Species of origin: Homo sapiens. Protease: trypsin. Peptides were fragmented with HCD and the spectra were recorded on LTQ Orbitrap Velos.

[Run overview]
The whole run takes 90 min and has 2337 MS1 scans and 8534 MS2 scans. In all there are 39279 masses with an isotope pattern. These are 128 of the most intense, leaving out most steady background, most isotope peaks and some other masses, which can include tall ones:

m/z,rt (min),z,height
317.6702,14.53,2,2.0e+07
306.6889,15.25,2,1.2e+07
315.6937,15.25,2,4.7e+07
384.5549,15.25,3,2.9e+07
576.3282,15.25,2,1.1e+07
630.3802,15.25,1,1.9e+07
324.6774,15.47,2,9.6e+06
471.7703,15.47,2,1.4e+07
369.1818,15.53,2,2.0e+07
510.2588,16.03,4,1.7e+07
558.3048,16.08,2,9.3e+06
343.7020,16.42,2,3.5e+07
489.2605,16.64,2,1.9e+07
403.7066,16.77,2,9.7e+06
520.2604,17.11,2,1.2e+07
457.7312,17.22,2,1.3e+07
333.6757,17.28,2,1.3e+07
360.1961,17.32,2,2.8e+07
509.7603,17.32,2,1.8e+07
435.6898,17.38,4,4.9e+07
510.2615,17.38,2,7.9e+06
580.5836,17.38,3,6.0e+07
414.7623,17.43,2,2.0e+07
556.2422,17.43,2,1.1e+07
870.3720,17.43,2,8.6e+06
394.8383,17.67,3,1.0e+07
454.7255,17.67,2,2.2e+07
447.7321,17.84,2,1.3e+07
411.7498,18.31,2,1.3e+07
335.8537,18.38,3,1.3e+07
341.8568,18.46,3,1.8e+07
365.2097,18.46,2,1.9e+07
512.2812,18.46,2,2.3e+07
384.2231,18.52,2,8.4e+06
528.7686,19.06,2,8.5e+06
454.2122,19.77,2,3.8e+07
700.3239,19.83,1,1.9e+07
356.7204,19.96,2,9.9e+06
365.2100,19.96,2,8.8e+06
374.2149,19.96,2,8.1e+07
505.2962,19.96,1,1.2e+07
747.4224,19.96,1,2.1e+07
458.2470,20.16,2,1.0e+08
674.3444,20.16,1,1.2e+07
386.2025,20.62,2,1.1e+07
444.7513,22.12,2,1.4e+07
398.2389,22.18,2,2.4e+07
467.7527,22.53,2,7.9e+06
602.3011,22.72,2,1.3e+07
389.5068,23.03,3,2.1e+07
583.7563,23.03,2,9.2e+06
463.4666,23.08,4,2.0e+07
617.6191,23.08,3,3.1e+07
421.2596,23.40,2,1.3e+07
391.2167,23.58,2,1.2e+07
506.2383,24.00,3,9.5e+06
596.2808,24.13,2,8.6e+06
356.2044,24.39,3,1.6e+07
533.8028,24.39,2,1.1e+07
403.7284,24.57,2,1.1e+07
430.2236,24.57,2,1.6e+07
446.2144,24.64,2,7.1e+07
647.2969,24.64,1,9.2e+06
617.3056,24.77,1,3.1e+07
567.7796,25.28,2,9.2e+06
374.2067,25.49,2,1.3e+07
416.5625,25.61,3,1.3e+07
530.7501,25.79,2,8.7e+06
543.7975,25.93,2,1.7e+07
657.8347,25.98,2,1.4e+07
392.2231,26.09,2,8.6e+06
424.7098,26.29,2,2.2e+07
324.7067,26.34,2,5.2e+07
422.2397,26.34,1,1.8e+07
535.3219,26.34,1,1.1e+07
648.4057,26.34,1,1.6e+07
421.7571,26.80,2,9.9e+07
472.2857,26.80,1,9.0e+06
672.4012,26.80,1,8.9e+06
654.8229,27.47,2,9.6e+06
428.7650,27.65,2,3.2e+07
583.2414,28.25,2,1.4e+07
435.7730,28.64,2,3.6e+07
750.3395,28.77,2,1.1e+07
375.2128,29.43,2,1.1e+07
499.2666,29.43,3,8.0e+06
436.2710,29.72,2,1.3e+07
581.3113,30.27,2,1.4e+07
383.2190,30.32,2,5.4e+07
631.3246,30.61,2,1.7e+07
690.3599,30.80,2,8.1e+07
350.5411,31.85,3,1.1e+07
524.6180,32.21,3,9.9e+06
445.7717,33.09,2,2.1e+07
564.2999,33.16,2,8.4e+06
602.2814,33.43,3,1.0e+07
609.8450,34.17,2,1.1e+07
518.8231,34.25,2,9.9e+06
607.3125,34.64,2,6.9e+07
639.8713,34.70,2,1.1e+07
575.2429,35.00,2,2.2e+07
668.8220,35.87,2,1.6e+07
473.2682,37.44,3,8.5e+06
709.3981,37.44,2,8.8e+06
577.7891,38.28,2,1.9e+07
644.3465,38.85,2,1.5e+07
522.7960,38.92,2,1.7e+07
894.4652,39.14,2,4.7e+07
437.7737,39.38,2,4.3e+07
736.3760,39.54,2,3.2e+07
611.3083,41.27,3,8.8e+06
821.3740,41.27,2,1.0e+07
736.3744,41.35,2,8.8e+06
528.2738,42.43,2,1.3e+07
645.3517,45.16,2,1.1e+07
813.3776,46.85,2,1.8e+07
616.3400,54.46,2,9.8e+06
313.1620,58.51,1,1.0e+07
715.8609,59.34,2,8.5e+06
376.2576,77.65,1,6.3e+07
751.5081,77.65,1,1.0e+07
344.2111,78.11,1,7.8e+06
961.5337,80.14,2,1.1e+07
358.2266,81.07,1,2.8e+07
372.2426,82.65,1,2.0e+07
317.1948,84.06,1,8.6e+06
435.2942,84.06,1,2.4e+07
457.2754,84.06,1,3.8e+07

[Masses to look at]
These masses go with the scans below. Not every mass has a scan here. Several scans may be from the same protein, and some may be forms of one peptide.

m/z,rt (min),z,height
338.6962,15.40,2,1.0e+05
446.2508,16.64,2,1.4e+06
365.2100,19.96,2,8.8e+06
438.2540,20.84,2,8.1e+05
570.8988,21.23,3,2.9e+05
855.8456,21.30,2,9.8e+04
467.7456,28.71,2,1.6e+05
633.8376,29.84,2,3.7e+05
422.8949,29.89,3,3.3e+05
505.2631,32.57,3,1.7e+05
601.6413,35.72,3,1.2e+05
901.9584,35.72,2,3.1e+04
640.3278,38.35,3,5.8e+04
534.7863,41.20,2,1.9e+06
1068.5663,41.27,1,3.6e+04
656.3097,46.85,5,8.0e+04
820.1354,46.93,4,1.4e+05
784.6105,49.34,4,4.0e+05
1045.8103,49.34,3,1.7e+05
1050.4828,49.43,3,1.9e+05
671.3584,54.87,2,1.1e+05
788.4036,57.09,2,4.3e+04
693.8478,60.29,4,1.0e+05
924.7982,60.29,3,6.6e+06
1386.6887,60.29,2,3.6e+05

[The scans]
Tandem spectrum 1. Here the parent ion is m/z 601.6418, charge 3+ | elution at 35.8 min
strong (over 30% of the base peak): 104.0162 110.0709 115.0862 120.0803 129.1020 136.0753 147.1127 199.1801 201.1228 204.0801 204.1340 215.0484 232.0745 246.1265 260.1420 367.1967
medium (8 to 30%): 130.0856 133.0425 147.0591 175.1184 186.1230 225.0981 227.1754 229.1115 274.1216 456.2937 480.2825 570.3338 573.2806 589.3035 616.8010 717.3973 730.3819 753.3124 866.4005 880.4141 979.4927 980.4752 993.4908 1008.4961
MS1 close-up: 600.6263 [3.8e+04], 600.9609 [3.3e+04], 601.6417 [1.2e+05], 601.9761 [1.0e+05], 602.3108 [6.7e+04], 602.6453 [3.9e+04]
Ranked matches:
1. AC(+57.02)ILLSHGEENVIYGK 99%
Ions assigned: H immonium (110.0709) | y1-H2O (129.1020) | y1-NH3 (130.0856) | C(cam) immonium (133.0425) | Y immonium (136.0753) | y1 (147.1127) | y2-H2O (186.1230) | IL-CO internal (199.1801) | LS internal (201.1228) | a2 (204.0801) | y2 (204.1340) | SH internal (225.0981) | IL internal (227.1754) | b2 (232.0745) | C(+57.02)I-CO internal (246.1265) | C(+57.02)I internal (274.1216) | y3 (367.1967) | y4 (480.2825) | y10++ (573.2806) | y11++ (616.8010) | y9 (1008.4961)

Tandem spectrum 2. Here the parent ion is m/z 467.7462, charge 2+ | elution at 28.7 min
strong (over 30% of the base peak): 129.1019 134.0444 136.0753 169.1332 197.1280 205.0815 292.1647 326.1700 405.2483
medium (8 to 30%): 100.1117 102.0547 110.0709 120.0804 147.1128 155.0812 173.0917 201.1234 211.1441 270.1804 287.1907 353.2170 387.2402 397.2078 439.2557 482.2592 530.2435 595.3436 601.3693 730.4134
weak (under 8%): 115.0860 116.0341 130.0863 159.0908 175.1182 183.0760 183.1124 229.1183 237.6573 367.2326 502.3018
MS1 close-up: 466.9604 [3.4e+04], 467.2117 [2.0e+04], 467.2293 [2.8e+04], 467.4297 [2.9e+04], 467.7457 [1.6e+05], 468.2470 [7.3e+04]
Ranked matches:
1. YKIPVEAD 99%
Ions assigned: E immonium (102.0547) | y1-H2O (116.0341) | y1 (134.0444) | Y immonium (136.0753) | PV-CO internal (169.1332) | PV internal (197.1280) | VE-CO internal (201.1234) | y2 (205.0815) | IP internal (211.1441) | VE internal (229.1183) | b2 (292.1647) | PVE internal (326.1700) | b3-H2O (387.2402) | PVEA internal (397.2078) | b3 (405.2483) | IPVE internal (439.2557) | b4 (502.3018) | y5 (530.2435) | b5 (601.3693) | b6 (730.4134)

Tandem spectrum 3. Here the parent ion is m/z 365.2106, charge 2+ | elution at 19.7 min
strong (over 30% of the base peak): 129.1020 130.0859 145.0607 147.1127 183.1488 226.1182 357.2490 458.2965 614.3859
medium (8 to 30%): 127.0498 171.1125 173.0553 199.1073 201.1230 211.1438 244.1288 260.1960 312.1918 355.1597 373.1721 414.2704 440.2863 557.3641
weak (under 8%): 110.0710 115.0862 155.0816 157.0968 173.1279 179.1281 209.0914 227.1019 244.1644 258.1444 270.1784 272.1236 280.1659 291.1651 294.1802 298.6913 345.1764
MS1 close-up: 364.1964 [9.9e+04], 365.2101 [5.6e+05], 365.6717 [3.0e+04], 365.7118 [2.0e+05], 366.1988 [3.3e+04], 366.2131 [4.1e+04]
Ranked matches:
1. DGVTPIK 99%
Ions assigned: y1-H2O (129.1020) | y1-NH3 (130.0859) | a2 (145.0607) | y1 (147.1127) | GV internal (157.0968) | TP-CO internal (171.1125) | b2 (173.0553) | VT-CO internal (173.1279) | PI-CO internal (183.1488) | TP internal (199.1073) | VT internal (201.1230) | PI internal (211.1438) | a3 (244.1288) | GVT internal (258.1444) | y2 (260.1960) | y5-H2O++ (270.1784) | b3 (272.1236) | TPI-H2O internal (294.1802) | y6-H2O++ (298.6913) | TPI internal (312.1918) | a4 (345.1764) | b4-H2O (355.1597) | y3 (357.2490) | b4 (373.1721) | y4-H2O (440.2863) | y4 (458.2965) | y5 (557.3641) | y6 (614.3859)

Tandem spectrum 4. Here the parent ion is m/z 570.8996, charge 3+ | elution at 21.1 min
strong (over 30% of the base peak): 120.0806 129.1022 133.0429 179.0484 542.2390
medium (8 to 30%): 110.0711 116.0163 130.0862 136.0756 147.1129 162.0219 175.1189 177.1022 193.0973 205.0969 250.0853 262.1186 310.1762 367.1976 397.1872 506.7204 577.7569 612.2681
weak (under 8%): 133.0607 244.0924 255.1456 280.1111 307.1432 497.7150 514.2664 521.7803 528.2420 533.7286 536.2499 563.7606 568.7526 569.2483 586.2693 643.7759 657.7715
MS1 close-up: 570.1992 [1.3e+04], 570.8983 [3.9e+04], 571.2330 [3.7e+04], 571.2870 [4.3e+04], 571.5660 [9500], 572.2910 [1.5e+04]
Ranked matches:
1. KASEEDHTNAAC(+57.02)FAC(+57.02) 90%
Ions assigned: H immonium (110.0711) | F immonium (120.0806) | C(cam) immonium (133.0429) | y1 (179.0484) | y2 (250.0853) | b9-H2O++ (497.7150) | b9++ (506.7204) | b10-NH3++ (533.7286) | b10++ (542.2390) | b11-H2O++ (568.7526) | b11-NH3++ (569.2483) | b11++ (577.7569) | b12++ (657.7715)

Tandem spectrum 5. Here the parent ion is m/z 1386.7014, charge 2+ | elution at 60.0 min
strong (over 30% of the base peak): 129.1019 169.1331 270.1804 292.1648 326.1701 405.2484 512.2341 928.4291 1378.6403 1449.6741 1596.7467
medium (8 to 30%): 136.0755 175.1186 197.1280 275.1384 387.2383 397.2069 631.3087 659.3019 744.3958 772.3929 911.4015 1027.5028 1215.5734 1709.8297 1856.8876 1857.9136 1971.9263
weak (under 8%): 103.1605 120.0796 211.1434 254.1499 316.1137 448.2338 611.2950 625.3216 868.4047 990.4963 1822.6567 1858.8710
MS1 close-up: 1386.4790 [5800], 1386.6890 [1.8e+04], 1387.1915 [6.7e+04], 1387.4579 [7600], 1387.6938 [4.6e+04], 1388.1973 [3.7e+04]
Compared with scan 2, this peptide measures about 1837.91 Da heavier. Shared peaks include scan 2's b2 and b3. Shifted by that mass: that scan's y1 to 1971.9263 (y16 here).
Ranked matches:
1. YKIPVEADFLFAYSTVPGYYSWR 90%
Ions assigned: F immonium (120.0796) | Y immonium (136.0755) | PV-CO internal (169.1331) | y1 (175.1186) | PV internal (197.1280) | IP internal (211.1434) | VPG internal (254.1499) | b2-NH3 (275.1384) | b2 (292.1648) | EAD internal (316.1137) | PVE internal (326.1701) | b3-H2O (387.2383) | PVEA internal (397.2069) | b3 (405.2484) | y3 (448.2338) | PVEAD internal (512.2341) | y4 (611.2950) | PVEADF internal (659.3019) | y7-NH3 (911.4015) | y7 (928.4291) | y8 (1027.5028) | y10 (1215.5734) | y11 (1378.6403) | y12 (1449.6741) | y13 (1596.7467) | y14 (1709.8297) | y15 (1856.8876) | y16 (1971.9263)

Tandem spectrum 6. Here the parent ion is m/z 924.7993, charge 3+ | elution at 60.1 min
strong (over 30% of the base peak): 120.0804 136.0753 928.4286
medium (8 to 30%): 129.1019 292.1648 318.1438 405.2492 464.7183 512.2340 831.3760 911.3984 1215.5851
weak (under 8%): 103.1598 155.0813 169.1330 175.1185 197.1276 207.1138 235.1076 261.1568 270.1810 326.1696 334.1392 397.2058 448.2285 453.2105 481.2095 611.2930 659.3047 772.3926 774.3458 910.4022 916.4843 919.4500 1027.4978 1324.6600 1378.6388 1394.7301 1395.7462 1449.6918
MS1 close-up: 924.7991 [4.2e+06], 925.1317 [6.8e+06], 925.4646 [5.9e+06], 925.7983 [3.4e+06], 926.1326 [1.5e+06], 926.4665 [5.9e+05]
Same neutral mass as scan 5, in a different charge state and at about the same time. Shared peaks include scan 5's b3, y1, y3, y4, y7, y8, y10 and y11.
Ranked matches:
1. YKIPVEADFLFAYSTVPGYYSWR 99%
Ions assigned: F immonium (120.0804) | Y immonium (136.0753) | PG internal (155.0813) | PV-CO internal (169.1330) | y1 (175.1185) | PV internal (197.1276) | AY-CO internal (207.1138) | AY internal (235.1076) | FL internal (261.1568) | b2 (292.1648) | PGY internal (318.1438) | PVE internal (326.1696) | ADF internal (334.1392) | PVEA internal (397.2058) | b3 (405.2492) | y3 (448.2285) | y7++ (464.7183) | PGYY internal (481.2095) | PVEAD internal (512.2340) | y4 (611.2930) | PVEADF internal (659.3047) | y6 (831.3760) | y7-NH3 (911.3984) | y7 (928.4286) | y8 (1027.4978) | y10 (1215.5851) | y11 (1378.6388) | b12 (1394.7301)

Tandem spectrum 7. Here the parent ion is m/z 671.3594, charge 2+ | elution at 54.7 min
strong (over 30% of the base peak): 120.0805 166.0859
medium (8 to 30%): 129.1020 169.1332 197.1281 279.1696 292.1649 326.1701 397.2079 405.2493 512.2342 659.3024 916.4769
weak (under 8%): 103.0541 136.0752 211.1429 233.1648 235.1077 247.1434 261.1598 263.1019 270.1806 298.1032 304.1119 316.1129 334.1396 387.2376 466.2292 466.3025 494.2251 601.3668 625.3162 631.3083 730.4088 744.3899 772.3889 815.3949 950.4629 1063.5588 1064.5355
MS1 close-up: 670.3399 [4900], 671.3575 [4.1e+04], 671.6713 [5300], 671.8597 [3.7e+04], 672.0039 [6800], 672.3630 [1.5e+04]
Against scan 2, this peptide measures about 407.23 Da heavier. The peaks in common include that scan's b2, b3, b5 and b6.
Ranked matches:
1. YKIPVEADFLF 99%
Ions assigned: F immonium (120.0805) | Y immonium (136.0752) | y1 (166.0859) | PV-CO internal (169.1332) | PV internal (197.1281) | IP internal (211.1429) | DF-CO internal (235.1077) | y2-H2O (261.1598) | DF internal (263.1019) | y2 (279.1696) | b2 (292.1649) | EAD-H2O internal (298.1032) | EAD internal (316.1129) | PVE internal (326.1701) | ADF internal (334.1396) | b3-H2O (387.2376) | PVEA internal (397.2079) | b3 (405.2493) | PVEAD internal (512.2342) | b5 (601.3668) | PVEADF internal (659.3024) | b6 (730.4088) | b8 (916.4769)

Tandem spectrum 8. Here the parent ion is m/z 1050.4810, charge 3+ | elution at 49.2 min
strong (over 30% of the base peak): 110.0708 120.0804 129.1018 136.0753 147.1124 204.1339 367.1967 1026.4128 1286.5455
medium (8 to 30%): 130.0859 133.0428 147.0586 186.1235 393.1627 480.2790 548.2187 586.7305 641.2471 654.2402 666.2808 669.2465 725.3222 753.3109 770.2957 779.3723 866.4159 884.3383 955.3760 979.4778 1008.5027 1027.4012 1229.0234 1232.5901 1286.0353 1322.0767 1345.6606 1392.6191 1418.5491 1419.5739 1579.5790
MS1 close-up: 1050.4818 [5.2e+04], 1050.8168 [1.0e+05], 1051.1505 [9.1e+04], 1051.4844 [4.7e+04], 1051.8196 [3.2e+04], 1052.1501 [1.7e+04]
Against scan 1, this peptide measures about 1346.52 Da heavier. Shared peaks include scan 1's y1, y2, y3, y4 and y9.
Ranked matches:
1. ASEEDHTNAAC(+71.04)FAC(+57.02)ILLSHGEENVIYGK 70%
2. another sequence or form 30%
Ions assigned: H immonium (110.0708) | F immonium (120.0804) | y1-H2O (129.1018) | y1-NH3 (130.0859) | C(cam) immonium (133.0428) | Y immonium (136.0753) | y1 (147.1124) | y2-H2O (186.1235) | y2 (204.1339) | y3 (367.1967) | y4 (480.2790) | a6 (641.2471) | b6 (669.2465) | b7 (770.2957) | b8 (884.3383) | b9 (955.3760) | y9 (1008.5027) | b10 (1026.4128) | b22++ (1229.0234) | y11 (1232.5901) | b23++ (1286.0353) | b23++ isotope (1286.5455) | y12 (1345.6606) | b13 (1418.5491)

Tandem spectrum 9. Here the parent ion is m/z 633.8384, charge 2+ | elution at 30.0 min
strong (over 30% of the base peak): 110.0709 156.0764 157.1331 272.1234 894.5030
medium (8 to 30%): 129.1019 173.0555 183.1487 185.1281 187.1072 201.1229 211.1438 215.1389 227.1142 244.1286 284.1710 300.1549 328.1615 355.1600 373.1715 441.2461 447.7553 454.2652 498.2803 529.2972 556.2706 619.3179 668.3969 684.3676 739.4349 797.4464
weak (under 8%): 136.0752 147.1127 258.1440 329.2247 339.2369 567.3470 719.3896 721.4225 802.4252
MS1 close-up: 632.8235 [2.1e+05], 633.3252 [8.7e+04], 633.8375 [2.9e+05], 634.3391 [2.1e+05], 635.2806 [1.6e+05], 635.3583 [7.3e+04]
Compared with scan 3, the neutral mass is about 537.26 Da heavier. Recurring here: scan 3's b2, b3 and b4. Shifted by that mass: that scan's y1 to 684.3676 (y6 here), y2 to 797.4464 (y7 here), y3 to 894.5030 (y8 here).
Ranked matches:
1. DGVTPIKDLTAH 99%
Ions assigned: H immonium (110.0709) | y1 (156.0764) | b2 (173.0555) | PI-CO internal (183.1487) | VT internal (201.1229) | PI internal (211.1438) | LT internal (215.1389) | y2 (227.1142) | a3 (244.1286) | GVT internal (258.1440) | b3 (272.1234) | y3 (328.1615) | PIK internal (339.2369) | b4-H2O (355.1600) | b4 (373.1715) | y4 (441.2461) | y8++ (447.7553) | PIKD internal (454.2652) | y9++ (498.2803) | y5 (556.2706) | PIKDL internal (567.3470) | PIKDLT internal (668.3969) | y6 (684.3676) | y7 (797.4464) | y8 (894.5030)

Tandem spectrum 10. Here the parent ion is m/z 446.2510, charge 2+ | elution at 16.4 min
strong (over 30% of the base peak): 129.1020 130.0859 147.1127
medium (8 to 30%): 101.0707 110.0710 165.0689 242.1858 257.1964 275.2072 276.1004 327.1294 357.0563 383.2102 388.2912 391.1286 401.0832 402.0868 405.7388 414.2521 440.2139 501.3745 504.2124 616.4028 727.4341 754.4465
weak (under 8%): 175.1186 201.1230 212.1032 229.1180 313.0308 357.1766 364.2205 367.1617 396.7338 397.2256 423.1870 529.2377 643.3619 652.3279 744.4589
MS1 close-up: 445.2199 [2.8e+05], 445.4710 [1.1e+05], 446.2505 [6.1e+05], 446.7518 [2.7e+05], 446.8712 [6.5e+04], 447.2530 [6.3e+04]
Ranked matches:
1. M(+15.99)QDLLKK 99%
Ions assigned: Q immonium (101.0707) | y1-H2O (129.1020) | y1-NH3 (130.0859) | y1 (147.1127) | b2-CH4SO (212.1032) | y2-H2O (257.1964) | y2 (275.2072) | b2 (276.1004) | b3-CH4SO (327.1294) | QDL internal (357.1766) | y6-NH3++ (364.2205) | y3 (388.2912) | b3 (391.1286) | prec-CH4SO++ (414.2521) | b4-CH4SO (440.2139) | y4 (501.3745) | b4 (504.2124) | y5 (616.4028) | y6-NH3 (727.4341) | y6 (744.4589)

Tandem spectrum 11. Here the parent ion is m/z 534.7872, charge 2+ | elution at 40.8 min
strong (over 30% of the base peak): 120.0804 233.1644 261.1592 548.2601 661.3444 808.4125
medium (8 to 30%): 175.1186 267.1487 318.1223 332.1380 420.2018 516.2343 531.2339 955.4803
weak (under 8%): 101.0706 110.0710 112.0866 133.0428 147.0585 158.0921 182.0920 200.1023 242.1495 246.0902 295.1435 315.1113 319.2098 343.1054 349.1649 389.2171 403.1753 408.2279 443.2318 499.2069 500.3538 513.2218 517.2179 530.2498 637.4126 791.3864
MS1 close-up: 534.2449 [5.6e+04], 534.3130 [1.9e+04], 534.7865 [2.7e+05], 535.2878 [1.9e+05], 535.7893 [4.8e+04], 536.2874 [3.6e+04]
Ranked matches:
1. LFFIQAC(+71.04)R 90%
Ions assigned: Q immonium (101.0706) | R-NH3 immonium (112.0866) | F immonium (120.0804) | y1-NH3 (158.0921) | y1 (175.1186) | QA internal (200.1023) | a2 (233.1644) | IQ internal (242.1495) | AC(+71.04) internal (246.0902) | b2 (261.1592) | FF-CO internal (267.1487) | FF internal (295.1435) | y2-NH3 (332.1380) | y2 (349.1649) | FIQ internal (389.2171) | y3-NH3 (403.1753) | b3 (408.2279) | y3 (420.2018) | y4-H2O (530.2498) | y4-NH3 (531.2339) | y4 (548.2601) | y5 (661.3444) | y6-NH3 (791.3864) | y6 (808.4125) | y7 (955.4803)

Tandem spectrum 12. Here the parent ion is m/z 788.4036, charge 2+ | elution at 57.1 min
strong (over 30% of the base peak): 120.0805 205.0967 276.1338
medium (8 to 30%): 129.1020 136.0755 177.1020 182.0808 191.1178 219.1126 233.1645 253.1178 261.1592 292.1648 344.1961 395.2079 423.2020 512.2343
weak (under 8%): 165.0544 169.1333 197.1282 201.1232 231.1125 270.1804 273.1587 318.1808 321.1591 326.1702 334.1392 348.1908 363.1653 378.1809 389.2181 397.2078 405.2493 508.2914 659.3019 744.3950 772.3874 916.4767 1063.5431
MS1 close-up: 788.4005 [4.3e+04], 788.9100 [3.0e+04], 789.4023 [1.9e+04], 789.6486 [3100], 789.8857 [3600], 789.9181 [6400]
Against scan 7, this peptide measures about 234.09 Da heavier. The peaks in common include that scan's b2, b3 and b8.
Ranked matches:
1. YKIPVEADFLFAY 99%
Ions assigned: F immonium (120.0805) | Y immonium (136.0755) | y1 (182.0808) | y2 (253.1178) | b2 (292.1648) | PVE internal (326.1702) | ADF internal (334.1392) | PVEA internal (397.2078) | b3 (405.2493) | PVEAD internal (512.2343) | PVEADF internal (659.3019) | b8 (916.4767) | b9 (1063.5431)

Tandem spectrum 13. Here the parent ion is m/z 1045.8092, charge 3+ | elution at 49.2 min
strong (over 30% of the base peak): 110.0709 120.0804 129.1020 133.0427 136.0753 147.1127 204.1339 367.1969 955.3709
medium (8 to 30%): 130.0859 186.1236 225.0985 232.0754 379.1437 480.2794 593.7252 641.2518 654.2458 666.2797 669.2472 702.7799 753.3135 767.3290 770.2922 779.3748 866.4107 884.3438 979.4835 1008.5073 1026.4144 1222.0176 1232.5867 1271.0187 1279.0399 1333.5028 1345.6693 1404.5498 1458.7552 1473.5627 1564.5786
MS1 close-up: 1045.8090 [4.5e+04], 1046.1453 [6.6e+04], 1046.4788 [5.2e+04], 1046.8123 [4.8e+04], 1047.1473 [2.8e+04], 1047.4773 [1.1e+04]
Against scan 1, this peptide measures about 1332.50 Da heavier. Shared peaks include that scan's y1, y2, y3, y4 and y9. Moved by the same mass: scan 1's b2 to 1564.5786 (b14 here).
Ranked matches:
1. ASEEDHTNAAC(+57.02)FAC(+57.02)ILLSHGEENVIYGK 99%
Ions assigned: H immonium (110.0709) | F immonium (120.0804) | y1-H2O (129.1020) | y1-NH3 (130.0859) | C(cam) immonium (133.0427) | Y immonium (136.0753) | y1 (147.1127) | y2-H2O (186.1236) | y2 (204.1339) | SH internal (225.0985) | AC(+57.02) internal (232.0754) | y3 (367.1969) | AC(+57.02)F internal (379.1437) | y4 (480.2794) | b11++ (593.7252) | a6 (641.2518) | b6 (669.2472) | b13++ (702.7799) | b7 (770.2922) | b8 (884.3438) | b9 (955.3709) | y9 (1008.5073) | b10 (1026.4144) | b22++ (1222.0176) | y11 (1232.5867) | b23++ (1279.0399) | b12 (1333.5028) | y12 (1345.6693) | b13 (1404.5498) | y13 (1458.7552) | b14 (1564.5786)

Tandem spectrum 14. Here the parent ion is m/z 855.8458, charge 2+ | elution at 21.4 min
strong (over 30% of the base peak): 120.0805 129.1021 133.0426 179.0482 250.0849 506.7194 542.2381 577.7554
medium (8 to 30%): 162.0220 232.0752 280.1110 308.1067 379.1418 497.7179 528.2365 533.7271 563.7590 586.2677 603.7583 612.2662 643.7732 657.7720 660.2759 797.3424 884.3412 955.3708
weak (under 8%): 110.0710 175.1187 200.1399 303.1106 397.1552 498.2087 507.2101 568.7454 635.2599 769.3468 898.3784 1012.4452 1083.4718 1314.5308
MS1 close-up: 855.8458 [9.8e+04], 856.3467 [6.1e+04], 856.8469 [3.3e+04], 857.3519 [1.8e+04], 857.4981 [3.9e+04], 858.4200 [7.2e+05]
The same neutral mass as scan 4, at another charge and at about the same time. The peaks in common include that scan's b9++, b10++, b11++, b12++, y1 and y2.
Ranked matches:
1. KASEEDHTNAAC(+57.02)FAC(+57.02) 99%
Ions assigned: H immonium (110.0710) | F immonium (120.0805) | C(cam) immonium (133.0426) | y1 (179.0482) | b2 (200.1399) | y2-H2O (232.0752) | y2 (250.0849) | C(+57.02)F-CO internal (280.1110) | AAC(+57.02) internal (303.1106) | C(+57.02)F internal (308.1067) | y3-H2O (379.1418) | y3 (397.1552) | b9-H2O++ (497.7179) | b9-NH3++ (498.2087) | b9++ (506.7194) | b5-NH3 (528.2365) | b10-NH3++ (533.7271) | b10++ (542.2381) | b11-H2O++ (568.7454) | b11++ (577.7554) | b12++ (657.7720) | b6 (660.2759) | a7 (769.3468) | b7 (797.3424) | b8 (898.3784) | b9 (1012.4452) | b10 (1083.4718) | b12 (1314.5308)

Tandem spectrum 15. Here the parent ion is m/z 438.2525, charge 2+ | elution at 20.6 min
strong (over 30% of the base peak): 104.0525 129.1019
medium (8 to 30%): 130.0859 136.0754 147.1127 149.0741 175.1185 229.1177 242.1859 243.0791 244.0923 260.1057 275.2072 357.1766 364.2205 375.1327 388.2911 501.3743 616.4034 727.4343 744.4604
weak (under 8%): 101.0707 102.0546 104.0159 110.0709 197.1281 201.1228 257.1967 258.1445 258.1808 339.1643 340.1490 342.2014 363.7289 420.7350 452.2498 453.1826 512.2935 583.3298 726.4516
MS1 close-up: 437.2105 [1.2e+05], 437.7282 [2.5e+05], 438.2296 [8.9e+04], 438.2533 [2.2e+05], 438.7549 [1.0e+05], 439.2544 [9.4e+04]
Relative to scan 10, the neutral mass is about 16.00 Da lighter. Recurring here: that scan's y1, y2, y3, y4, y5 and y6. Shifted by that mass: scan 10's b2 to 260.1057, b3 to 375.1327.
Ranked matches:
1. MQDLLKK 99%
Ions assigned: Q immonium (101.0707) | M immonium (104.0525) | y1-H2O (129.1019) | y1-NH3 (130.0859) | y1 (147.1127) | DL-CO internal (201.1228) | DL internal (229.1177) | LK internal (242.1859) | b2-NH3 (243.0791) | QD internal (244.0923) | y2-H2O (257.1967) | y2-NH3 (258.1808) | b2 (260.1057) | y2 (275.2072) | DLL internal (342.2014) | QDL internal (357.1766) | y6-H2O++ (363.7289) | y6-NH3++ (364.2205) | b3 (375.1327) | y3 (388.2911) | y4 (501.3743) | y5 (616.4034) | y6-H2O (726.4516) | y6-NH3 (727.4343) | y6 (744.4604)

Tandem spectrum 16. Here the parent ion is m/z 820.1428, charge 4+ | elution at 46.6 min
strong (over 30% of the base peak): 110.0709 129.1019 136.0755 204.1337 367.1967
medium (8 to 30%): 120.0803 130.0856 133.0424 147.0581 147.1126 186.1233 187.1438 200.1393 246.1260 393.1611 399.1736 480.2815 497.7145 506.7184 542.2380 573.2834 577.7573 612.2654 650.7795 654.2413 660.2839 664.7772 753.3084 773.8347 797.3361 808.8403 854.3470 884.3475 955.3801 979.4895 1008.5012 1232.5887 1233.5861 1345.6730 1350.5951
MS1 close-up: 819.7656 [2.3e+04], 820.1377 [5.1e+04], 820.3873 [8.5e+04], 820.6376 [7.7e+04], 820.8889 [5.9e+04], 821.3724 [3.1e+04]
Compared with scan 13, this peptide measures about 142.14 Da heavier. Shared peaks include that scan's y1, y2, y3, y4, y9, y11 and y12. Shifted by that mass, divided by the ion's charge: scan 13's b11++ to 664.7772 (b12++ here), b13++ to 773.8347 (b14++ here).
Ranked matches:
1. KASEEDHTNAAC(+71.04)FAC(+57.02)ILLSHGEENVIYGK 90%
Ions assigned: H immonium (110.0709) | F immonium (120.0803) | y1-H2O (129.1019) | y1-NH3 (130.0856) | C(cam) immonium (133.0424) | Y immonium (136.0755) | y1 (147.1126) | y2-H2O (186.1233) | b2 (200.1393) | y2 (204.1337) | y3 (367.1967) | AC(+71.04)F internal (393.1611) | b7++ (399.1736) | y4 (480.2815) | b9-H2O++ (497.7145) | b9++ (506.7184) | b10++ (542.2380) | y10++ (573.2834) | b11++ (577.7573) | b6 (660.2839) | b12++ (664.7772) | b14++ (773.8347) | b7 (797.3361) | y9 (1008.5012) | y11 (1232.5887) | y11 isotope (1233.5861) | y12 (1345.6730)

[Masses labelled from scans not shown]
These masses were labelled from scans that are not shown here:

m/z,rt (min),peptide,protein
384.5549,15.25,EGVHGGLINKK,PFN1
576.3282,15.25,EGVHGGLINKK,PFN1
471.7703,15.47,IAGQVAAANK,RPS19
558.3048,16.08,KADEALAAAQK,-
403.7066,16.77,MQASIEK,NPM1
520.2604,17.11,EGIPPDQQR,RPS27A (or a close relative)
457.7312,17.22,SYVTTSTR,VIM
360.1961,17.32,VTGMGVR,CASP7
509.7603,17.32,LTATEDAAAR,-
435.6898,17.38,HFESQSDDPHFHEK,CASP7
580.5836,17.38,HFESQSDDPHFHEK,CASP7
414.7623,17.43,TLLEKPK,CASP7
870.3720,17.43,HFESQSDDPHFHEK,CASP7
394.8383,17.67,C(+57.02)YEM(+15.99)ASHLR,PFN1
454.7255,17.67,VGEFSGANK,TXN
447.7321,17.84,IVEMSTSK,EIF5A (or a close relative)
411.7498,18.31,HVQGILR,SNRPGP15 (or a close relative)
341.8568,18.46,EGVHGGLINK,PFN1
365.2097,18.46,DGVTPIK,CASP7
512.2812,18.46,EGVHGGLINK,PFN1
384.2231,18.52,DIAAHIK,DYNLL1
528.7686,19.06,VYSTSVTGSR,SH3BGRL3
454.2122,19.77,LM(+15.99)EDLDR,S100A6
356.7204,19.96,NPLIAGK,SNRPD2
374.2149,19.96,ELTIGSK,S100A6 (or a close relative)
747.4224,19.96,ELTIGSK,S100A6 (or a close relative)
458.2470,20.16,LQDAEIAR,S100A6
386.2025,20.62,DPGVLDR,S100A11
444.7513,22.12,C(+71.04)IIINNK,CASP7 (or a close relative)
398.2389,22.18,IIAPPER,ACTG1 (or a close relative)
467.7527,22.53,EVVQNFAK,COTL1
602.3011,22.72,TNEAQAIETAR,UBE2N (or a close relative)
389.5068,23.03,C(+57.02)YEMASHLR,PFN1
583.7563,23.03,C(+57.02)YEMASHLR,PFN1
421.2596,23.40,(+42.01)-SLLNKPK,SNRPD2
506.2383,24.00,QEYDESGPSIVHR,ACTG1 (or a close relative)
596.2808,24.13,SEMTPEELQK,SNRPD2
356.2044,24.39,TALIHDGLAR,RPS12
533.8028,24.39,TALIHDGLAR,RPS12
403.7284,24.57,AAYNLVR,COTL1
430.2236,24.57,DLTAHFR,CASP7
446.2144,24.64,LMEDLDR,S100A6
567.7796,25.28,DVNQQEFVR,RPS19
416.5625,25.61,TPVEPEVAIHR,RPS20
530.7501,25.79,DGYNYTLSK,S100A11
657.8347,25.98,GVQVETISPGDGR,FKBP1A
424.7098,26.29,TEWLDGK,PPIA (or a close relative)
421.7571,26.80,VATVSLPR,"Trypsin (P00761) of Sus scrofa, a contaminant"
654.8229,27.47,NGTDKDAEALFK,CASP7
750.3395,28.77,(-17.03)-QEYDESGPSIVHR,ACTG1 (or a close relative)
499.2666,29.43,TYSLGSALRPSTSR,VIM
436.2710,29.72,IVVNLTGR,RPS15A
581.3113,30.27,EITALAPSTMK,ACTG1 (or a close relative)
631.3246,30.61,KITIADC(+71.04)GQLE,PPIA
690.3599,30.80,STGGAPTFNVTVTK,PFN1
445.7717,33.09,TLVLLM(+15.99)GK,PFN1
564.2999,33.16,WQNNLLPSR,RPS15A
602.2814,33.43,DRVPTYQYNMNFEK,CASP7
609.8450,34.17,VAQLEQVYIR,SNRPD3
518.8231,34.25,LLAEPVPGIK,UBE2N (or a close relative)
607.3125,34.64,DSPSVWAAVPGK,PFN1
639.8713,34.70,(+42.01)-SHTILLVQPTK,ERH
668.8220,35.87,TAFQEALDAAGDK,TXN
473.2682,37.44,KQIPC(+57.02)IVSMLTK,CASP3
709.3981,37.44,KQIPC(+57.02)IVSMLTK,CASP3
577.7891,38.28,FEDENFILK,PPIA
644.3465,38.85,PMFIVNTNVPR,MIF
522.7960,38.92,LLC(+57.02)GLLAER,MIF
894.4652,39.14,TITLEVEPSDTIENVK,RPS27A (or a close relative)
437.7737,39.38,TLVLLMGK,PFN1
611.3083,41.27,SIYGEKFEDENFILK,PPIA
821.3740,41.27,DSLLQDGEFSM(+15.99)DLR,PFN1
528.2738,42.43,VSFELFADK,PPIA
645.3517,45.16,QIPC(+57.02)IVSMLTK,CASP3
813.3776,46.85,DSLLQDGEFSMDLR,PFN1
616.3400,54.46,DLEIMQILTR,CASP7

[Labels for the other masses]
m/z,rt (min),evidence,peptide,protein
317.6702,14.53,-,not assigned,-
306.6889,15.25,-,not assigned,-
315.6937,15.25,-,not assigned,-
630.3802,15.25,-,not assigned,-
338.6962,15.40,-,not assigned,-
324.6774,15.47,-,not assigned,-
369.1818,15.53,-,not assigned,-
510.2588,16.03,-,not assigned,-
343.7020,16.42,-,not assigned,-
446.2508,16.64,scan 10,M(+15.99)QDLLKK,CASP7
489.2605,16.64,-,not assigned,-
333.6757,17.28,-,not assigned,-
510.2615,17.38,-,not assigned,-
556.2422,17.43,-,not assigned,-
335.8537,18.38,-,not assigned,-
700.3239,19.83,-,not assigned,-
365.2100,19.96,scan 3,DGVTPIK,CASP7
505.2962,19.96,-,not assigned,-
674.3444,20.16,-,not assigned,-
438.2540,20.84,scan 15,MQDLLKK,CASP7
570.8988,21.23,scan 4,KASEEDHTNAAC(+57.02)FAC(+57.02),CASP7
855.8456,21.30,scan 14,KASEEDHTNAAC(+57.02)FAC(+57.02),CASP7
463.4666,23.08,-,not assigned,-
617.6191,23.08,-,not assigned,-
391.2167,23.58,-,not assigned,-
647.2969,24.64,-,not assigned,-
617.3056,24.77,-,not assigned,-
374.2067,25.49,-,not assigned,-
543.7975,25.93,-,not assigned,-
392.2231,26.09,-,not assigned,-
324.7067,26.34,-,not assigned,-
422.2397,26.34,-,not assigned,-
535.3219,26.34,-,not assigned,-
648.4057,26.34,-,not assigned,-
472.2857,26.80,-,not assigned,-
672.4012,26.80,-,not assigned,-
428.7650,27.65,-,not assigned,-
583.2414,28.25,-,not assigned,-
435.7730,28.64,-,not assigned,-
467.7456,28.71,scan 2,YKIPVEAD,CASP7
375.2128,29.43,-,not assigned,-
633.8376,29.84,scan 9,DGVTPIKDLTAH,CASP7
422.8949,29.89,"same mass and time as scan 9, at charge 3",DGVTPIKDLTAH,CASP7
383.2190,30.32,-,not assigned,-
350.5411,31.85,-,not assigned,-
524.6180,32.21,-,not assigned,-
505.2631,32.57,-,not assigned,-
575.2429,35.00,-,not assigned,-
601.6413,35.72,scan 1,AC(+57.02)ILLSHGEENVIYGK,CASP7
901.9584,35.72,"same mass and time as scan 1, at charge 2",AC(+57.02)ILLSHGEENVIYGK,CASP7
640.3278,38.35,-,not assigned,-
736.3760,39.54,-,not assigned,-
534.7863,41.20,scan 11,LFFIQAC(+71.04)R,CASP7
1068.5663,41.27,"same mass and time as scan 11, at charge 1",LFFIQAC(+71.04)R,CASP7
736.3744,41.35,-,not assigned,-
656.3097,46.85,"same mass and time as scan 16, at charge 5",KASEEDHTNAAC(+71.04)FAC(+57.02)ILLSHGEENVIYGK,CASP7
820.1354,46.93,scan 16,KASEEDHTNAAC(+71.04)FAC(+57.02)ILLSHGEENVIYGK,CASP7
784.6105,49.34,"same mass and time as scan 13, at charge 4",ASEEDHTNAAC(+57.02)FAC(+57.02)ILLSHGEENVIYGK,CASP7
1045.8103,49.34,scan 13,ASEEDHTNAAC(+57.02)FAC(+57.02)ILLSHGEENVIYGK,CASP7
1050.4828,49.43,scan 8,ASEEDHTNAAC(+71.04)FAC(+57.02)ILLSHGEENVIYGK (uncertain),"CASP7, if the peptide is right"
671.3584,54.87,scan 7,YKIPVEADFLF,CASP7
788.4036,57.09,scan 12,YKIPVEADFLFAY,CASP7
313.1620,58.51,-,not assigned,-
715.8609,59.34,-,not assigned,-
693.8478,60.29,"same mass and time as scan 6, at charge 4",YKIPVEADFLFAYSTVPGYYSWR,CASP7
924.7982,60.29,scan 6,YKIPVEADFLFAYSTVPGYYSWR,CASP7
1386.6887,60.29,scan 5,YKIPVEADFLFAYSTVPGYYSWR,CASP7
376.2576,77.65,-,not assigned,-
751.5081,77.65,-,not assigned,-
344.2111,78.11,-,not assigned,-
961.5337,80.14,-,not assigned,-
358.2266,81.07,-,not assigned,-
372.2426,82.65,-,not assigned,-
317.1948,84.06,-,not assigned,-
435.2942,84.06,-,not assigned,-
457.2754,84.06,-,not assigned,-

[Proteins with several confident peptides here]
- Scans 1, 2, 3, 4, 5, 6, 7, 9, 10, 11, 12, 13, 14, 15 and 16: 12 peptides of Caspase-7 (CASP7, P55210). These scans cover residues 119-165, 180-187 and 211-233 of its 303 residues. Scan 8 may belong here too.